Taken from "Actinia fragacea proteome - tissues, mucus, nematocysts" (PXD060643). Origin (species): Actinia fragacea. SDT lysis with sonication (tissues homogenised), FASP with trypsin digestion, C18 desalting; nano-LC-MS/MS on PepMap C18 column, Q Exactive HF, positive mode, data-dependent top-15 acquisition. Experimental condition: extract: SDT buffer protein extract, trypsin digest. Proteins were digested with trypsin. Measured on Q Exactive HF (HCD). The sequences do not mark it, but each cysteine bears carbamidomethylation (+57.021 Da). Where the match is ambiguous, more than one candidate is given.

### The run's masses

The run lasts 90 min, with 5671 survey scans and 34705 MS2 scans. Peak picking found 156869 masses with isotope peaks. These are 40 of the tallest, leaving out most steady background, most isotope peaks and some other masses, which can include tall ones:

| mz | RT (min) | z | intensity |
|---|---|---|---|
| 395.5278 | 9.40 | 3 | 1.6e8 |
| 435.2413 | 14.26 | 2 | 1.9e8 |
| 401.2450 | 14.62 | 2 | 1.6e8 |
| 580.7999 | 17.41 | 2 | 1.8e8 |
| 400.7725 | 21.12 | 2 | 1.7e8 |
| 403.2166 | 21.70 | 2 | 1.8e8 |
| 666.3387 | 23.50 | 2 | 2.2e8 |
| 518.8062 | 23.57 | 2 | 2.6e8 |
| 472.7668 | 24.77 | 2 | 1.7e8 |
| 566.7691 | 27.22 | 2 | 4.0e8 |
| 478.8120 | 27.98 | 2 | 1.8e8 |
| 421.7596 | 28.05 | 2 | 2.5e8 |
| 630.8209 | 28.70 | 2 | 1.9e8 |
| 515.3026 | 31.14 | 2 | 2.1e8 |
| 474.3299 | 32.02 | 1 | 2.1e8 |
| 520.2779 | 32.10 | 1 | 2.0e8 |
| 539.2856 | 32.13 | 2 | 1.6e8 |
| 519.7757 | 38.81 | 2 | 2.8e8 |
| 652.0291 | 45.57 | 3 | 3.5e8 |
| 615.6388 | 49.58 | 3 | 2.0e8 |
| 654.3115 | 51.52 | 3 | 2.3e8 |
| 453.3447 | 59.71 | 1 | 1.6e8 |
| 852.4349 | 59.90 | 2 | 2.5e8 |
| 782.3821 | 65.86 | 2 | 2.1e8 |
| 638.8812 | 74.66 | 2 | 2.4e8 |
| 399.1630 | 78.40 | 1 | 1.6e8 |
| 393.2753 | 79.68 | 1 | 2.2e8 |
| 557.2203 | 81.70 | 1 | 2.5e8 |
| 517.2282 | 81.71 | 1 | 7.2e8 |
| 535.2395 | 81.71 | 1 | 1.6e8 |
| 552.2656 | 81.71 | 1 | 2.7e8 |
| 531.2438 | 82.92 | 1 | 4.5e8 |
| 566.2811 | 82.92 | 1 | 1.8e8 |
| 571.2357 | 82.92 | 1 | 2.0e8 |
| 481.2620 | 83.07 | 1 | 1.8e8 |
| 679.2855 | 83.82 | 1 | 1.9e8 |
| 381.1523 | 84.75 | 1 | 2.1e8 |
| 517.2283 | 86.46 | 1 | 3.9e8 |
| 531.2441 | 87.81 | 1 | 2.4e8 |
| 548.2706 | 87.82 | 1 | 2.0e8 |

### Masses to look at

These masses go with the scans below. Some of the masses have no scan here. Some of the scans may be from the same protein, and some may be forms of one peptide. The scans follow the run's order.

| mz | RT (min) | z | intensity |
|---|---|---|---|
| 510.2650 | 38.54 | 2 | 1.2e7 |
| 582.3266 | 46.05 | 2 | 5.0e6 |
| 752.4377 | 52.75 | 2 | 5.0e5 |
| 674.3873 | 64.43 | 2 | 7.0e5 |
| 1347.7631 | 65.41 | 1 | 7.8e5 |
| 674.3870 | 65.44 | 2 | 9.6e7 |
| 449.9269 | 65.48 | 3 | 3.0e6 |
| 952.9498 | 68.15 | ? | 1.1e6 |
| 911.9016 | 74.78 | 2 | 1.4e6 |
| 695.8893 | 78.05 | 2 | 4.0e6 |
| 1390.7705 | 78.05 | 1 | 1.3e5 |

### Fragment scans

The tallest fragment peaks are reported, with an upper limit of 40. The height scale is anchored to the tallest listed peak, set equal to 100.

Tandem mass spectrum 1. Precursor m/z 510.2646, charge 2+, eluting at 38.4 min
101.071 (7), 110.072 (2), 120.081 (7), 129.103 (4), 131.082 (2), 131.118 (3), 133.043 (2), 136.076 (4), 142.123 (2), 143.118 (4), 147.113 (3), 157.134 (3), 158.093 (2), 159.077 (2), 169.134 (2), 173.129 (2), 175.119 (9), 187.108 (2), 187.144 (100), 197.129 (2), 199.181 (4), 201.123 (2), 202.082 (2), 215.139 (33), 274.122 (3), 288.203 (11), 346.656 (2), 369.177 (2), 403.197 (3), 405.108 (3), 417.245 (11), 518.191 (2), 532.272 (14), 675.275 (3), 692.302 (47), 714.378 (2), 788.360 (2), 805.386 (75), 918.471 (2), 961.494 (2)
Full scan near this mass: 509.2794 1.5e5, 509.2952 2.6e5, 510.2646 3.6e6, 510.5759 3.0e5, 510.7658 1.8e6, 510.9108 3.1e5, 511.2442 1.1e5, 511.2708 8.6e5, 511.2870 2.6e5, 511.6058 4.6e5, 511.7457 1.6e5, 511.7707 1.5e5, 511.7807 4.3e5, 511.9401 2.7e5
Identified fragments:
175.119 → y1
288.203 → y2
417.245 → y3
532.272 → y4
692.302 → y5
346.656 → y5(2+)
805.386 → y6
403.197 → y6(2+)
918.471 → y7
215.139 → b2
158.093 → y1-NH3
675.275 → y5-NH3
788.360 → y6-NH3
197.129 → b2-H2O
187.144 → a2
274.122 → int LC
405.108 → int CDE
518.191 → int LCDE
133.043 → immonium C(cam)
Sequence: TLLCDELR
ID confidence: 0.99
From: Acidic mammalian chitinase-like (LOC116305530, A0A6P8IZG9, Actinia tenebrosa)

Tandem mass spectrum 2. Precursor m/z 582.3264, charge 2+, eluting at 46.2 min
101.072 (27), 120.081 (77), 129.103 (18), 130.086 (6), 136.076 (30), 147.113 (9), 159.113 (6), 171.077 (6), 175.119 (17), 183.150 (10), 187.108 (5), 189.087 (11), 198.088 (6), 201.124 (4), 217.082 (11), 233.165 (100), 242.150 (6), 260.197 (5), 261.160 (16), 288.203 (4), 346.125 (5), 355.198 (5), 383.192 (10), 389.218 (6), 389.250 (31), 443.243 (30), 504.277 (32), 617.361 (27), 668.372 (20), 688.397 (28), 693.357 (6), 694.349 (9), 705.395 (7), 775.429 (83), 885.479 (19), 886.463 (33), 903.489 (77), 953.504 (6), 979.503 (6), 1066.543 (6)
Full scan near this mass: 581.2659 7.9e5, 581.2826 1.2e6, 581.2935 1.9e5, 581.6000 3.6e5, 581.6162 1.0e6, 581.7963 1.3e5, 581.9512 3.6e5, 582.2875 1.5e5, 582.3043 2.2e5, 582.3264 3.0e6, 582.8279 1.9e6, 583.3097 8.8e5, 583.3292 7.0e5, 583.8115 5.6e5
Identified fragments:
175.119 → y1
288.203 → y2
389.250 → y3
504.277 → y4
617.361 → y5
688.397 → y6
775.429 → y7
903.489 → y8
261.160 → b2
389.218 → b3
885.479 → y8-H2O
886.463 → y8-NH3
443.243 → y8-H2O(2+)
233.165 → a2
189.087 → int DT-CO
217.082 → int DT
242.150 → int IQ
101.072 → immonium Q
120.081 → immonium F
Sequence: FIQSAIDTLR
ID confidence: 0.99
From: Acidic mammalian chitinase-like (LOC116305530, A0A6P8IZG9, Actinia tenebrosa)

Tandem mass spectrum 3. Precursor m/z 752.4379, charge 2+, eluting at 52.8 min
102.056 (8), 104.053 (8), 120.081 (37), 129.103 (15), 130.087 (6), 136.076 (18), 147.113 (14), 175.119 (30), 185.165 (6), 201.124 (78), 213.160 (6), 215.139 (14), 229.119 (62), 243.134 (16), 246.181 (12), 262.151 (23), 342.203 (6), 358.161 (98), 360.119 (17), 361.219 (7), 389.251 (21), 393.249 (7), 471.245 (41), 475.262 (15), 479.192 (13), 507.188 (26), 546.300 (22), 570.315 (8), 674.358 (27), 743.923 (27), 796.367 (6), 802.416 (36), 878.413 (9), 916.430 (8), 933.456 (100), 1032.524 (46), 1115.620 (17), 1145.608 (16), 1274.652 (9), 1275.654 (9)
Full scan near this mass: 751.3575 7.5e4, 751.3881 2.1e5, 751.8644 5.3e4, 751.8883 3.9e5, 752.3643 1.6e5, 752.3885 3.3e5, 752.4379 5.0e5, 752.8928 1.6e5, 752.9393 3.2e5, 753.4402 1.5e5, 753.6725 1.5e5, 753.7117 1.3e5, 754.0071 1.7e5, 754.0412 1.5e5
Identified fragments:
175.119 → y1
389.251 → y3
1115.620 → b10
743.923 → precursor-NH3(2+)
120.081 → immonium F
Sequence: RAIFIQSAIDTLR
ID confidence: 0.60
From: Acidic mammalian chitinase-like (LOC116305530, A0A6P8IZG9, Actinia tenebrosa), if the peptide is right
Probable second peptide in the scan: DIELVMQQANVSR, 2+, precursor 751.89. Ions: b2 229.119, y2 262.151, b3 358.161, y3 361.219, b4 471.245, y4 475.262, y5 546.300, b5 570.315, y6 674.358, y7 802.416, y8 933.456, y9 1032.524, y10 1145.608, y11 1274.652

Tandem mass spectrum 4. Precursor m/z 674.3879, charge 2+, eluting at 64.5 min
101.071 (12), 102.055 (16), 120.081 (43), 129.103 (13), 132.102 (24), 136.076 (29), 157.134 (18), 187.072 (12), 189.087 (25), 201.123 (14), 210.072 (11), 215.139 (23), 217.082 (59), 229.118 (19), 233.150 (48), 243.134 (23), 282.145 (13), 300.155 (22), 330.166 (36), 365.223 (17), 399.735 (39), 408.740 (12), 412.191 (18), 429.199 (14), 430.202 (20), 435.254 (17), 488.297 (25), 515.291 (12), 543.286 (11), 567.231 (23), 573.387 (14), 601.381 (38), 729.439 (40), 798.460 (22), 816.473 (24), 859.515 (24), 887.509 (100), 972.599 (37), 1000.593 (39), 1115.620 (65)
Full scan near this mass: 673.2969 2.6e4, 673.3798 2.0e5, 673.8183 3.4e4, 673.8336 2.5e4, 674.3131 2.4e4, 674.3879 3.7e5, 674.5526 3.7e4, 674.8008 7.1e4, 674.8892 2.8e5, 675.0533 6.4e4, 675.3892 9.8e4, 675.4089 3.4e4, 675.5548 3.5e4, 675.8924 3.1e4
Identified fragments:
132.102 → y1
233.150 → y2
488.297 → b4
601.381 → b5
729.439 → b6
365.223 → b6(2+)
816.473 → b7
408.740 → b7(2+)
887.509 → b8
1000.593 → b9
1115.620 → b10
215.139 → y2-H2O
330.166 → y3-H2O
798.460 → b7-H2O
399.735 → b7-H2O(2+)
435.254 → b8-H2O(2+)
573.387 → a5
859.515 → a8
972.599 → a9
189.087 → int DT-CO
201.123 → int ID-CO
217.082 → int DT
229.118 → int ID
300.155 → int AID
101.071 → immonium Q
120.081 → immonium F
Sequence: RAIFIQSAIDTL
ID confidence: 0.99
From: Acidic mammalian chitinase-like (LOC116305530, A0A6P8IZG9, Actinia tenebrosa)

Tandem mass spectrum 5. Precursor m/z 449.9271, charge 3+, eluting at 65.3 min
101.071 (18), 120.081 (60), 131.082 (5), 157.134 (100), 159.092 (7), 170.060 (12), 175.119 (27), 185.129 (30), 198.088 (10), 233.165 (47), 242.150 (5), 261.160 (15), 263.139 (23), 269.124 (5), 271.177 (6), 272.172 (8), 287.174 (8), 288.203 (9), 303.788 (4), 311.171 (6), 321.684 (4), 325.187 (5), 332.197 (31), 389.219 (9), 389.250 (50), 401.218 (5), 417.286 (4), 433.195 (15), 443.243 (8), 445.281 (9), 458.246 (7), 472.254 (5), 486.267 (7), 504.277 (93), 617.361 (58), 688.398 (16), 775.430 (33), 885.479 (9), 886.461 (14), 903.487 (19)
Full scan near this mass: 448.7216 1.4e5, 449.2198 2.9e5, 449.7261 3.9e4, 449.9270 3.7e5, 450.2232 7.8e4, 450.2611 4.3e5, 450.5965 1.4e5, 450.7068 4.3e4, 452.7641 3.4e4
Relative to scan 2, this peptide measures about 184.12 Da heavier. Recurring here: that scan's y1, y2, y3, y4, y5, y6, y7 and y8. Shifted by that mass: scan 2's b2 to 445.281 (b4 here).
Identified fragments:
175.119 → y1
288.203 → y2
389.250 → y3
504.277 → y4
617.361 → y5
688.398 → y6
775.430 → y7
903.487 → y8
185.129 → b2
332.197 → b3
445.281 → b4
271.177 → y2-NH3
486.267 → y4-H2O
885.479 → y8-H2O
886.461 → y8-NH3
443.243 → y8-H2O(2+)
157.134 → a2
417.286 → a4
233.165 → int IF-CO
242.150 → int IQ
261.160 → int IF
389.219 → int FIQ
101.071 → immonium Q
120.081 → immonium F
Sequence: AIFIQSAIDTLR
ID confidence: 0.99
From: Acidic mammalian chitinase-like (LOC116305530, A0A6P8IZG9, Actinia tenebrosa)

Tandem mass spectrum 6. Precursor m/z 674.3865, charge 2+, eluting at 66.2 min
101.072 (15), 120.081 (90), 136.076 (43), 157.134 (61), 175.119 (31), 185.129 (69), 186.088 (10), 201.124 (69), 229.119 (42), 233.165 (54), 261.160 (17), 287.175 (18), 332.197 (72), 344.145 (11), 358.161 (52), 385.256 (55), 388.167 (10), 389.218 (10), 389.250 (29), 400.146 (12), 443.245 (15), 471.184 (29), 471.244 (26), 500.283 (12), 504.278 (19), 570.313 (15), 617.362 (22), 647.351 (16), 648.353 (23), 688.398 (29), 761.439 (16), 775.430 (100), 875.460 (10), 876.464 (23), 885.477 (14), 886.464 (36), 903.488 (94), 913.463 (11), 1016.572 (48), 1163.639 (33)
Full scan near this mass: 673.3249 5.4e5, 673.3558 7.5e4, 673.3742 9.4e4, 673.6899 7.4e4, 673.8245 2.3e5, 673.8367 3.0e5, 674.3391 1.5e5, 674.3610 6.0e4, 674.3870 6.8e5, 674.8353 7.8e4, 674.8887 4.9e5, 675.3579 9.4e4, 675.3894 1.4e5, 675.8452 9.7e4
The same neutral mass as scan 5, at another charge. The peaks in common include that scan's b3, y1, y3, y4, y5, y6, y7 and y8.
Identified fragments:
175.119 → y1
389.250 → y3
504.278 → y4
617.362 → y5
688.398 → y6
775.430 → y7
903.488 → y8
1016.572 → y9
1163.639 → y10
185.129 → b2
332.197 → b3
885.477 → y8-H2O
886.464 → y8-NH3
443.245 → y8-H2O(2+)
157.134 → a2
201.124 → int ID-CO
229.119 → int ID
233.165 → int IF-CO
261.160 → int IF
389.218 → int FIQ
101.072 → immonium Q
120.081 → immonium F
Sequence: AIFIQSAIDTLR
ID confidence: 0.99
From: Acidic mammalian chitinase-like (LOC116305530, A0A6P8IZG9, Actinia tenebrosa)

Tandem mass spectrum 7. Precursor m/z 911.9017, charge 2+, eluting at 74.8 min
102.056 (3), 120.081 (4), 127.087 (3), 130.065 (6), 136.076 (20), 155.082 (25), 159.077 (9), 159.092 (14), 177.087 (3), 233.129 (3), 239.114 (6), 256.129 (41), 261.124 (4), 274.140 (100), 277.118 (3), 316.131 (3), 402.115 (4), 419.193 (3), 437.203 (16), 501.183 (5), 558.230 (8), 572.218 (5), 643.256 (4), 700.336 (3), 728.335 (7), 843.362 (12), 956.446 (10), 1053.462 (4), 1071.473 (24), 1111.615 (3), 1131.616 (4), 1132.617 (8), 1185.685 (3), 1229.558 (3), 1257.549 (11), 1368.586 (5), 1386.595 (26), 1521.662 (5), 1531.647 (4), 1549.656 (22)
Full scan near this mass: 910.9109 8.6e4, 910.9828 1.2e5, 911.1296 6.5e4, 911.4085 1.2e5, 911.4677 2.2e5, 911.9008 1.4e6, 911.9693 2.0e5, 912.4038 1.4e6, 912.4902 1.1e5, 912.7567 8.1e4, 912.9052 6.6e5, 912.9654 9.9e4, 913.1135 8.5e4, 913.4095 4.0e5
Identified fragments:
177.087 → y2
274.140 → y3
437.203 → y4
239.114 → b2
558.230 → b5
728.335 → b7
843.362 → b8
956.446 → b9
1071.473 → b10
1257.549 → b11
1386.595 → b12
1549.656 → b13
102.056 → y1-H2O
159.077 → y2-H2O
256.129 → y3-H2O
419.193 → y4-H2O
1053.462 → b10-H2O
1368.586 → b12-H2O
1531.647 → b13-H2O
700.336 → a7
1229.558 → a11
1521.662 → a13
127.087 → int PG-CO
155.082 → int PG
233.129 → int YP-CO
261.124 → int YP
316.131 → int WE
120.081 → immonium F
136.076 → immonium Y
159.092 → immonium W
Sequence: THGFDGLDLDWEYPGT
ID confidence: 0.99
From: Acidic mammalian chitinase-like (LOC116305530, A0A6P8IZG9, Actinia tenebrosa)

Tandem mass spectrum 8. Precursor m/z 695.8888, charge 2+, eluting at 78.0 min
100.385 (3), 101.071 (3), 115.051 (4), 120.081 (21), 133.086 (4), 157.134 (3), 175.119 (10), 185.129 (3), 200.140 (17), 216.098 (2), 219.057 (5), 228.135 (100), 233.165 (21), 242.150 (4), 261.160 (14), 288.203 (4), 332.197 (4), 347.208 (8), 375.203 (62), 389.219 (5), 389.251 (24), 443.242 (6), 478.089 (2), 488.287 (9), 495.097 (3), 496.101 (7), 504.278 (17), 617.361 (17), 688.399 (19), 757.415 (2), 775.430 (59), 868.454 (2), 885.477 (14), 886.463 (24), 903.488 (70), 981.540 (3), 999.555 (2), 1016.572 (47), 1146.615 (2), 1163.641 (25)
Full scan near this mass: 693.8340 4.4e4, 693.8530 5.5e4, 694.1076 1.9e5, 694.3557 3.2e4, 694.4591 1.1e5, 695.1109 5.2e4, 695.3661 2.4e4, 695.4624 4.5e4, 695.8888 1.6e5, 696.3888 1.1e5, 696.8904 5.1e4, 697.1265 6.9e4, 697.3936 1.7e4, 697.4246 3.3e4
Relative to scan 5, this peptide measures about 43.00 Da heavier. Shared peaks include that scan's y1, y2, y3, y4, y5, y6, y7 and y8. Moved by the same mass: scan 5's b2 to 228.135, b3 to 375.203, b4 to 488.287.
Identified fragments:
175.119 → y1
288.203 → y2
389.251 → y3
504.278 → y4
617.361 → y5
688.399 → y6
775.430 → y7
903.488 → y8
1016.572 → y9
1163.641 → y10
115.051 → b1
228.135 → b2
375.203 → b3
488.287 → b4
757.415 → y7-H2O
885.477 → y8-H2O
886.463 → y8-NH3
443.242 → y8-H2O(2+)
999.555 → y9-NH3
1146.615 → y10-NH3
200.140 → a2
347.208 → a3
157.134 → int AI-CO
185.129 → int AI
216.098 → int QS
233.165 → int IF-CO
242.150 → int IQ
261.160 → int IF
389.219 → int FIQ
101.071 → immonium Q
120.081 → immonium F
Sequence: [+43.0058]-AIFIQSAIDTLR
ID confidence: 0.85
From: Acidic mammalian chitinase-like (LOC116305530, A0A6P8IZG9, Actinia tenebrosa)

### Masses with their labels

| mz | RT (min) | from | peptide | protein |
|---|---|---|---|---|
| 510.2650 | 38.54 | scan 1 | TLLCDELR | Acidic mammalian chitinase-like (A0A6P8IZG9) |
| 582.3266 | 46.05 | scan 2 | FIQSAIDTLR | Acidic mammalian chitinase-like (A0A6P8IZG9) |
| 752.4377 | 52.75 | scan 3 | RAIFIQSAIDTLR (uncertain) | Acidic mammalian chitinase-like (A0A6P8IZG9), if the peptide is right |
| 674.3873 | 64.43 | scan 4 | RAIFIQSAIDTL | Acidic mammalian chitinase-like (A0A6P8IZG9) |
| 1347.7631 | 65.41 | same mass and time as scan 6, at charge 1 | AIFIQSAIDTLR | Acidic mammalian chitinase-like (A0A6P8IZG9) |
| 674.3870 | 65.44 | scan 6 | AIFIQSAIDTLR | Acidic mammalian chitinase-like (A0A6P8IZG9) |
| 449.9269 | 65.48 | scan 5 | AIFIQSAIDTLR | Acidic mammalian chitinase-like (A0A6P8IZG9) |
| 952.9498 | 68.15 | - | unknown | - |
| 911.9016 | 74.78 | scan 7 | THGFDGLDLDWEYPGT | Acidic mammalian chitinase-like (A0A6P8IZG9) |
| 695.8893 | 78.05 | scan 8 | [+43.0058]-AIFIQSAIDTLR | Acidic mammalian chitinase-like (A0A6P8IZG9) |
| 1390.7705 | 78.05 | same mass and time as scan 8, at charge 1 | [+43.0058]-AIFIQSAIDTLR | Acidic mammalian chitinase-like (A0A6P8IZG9) |

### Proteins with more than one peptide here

- Scans 1, 2, 4, 5, 6, 7 and 8: 5 peptides of Acidic mammalian chitinase-like (LOC116305530, A0A6P8IZG9, Actinia tenebrosa). These scans cover residues 118-146 and 159-166 of its 757 residues. Scan 3 may belong here too.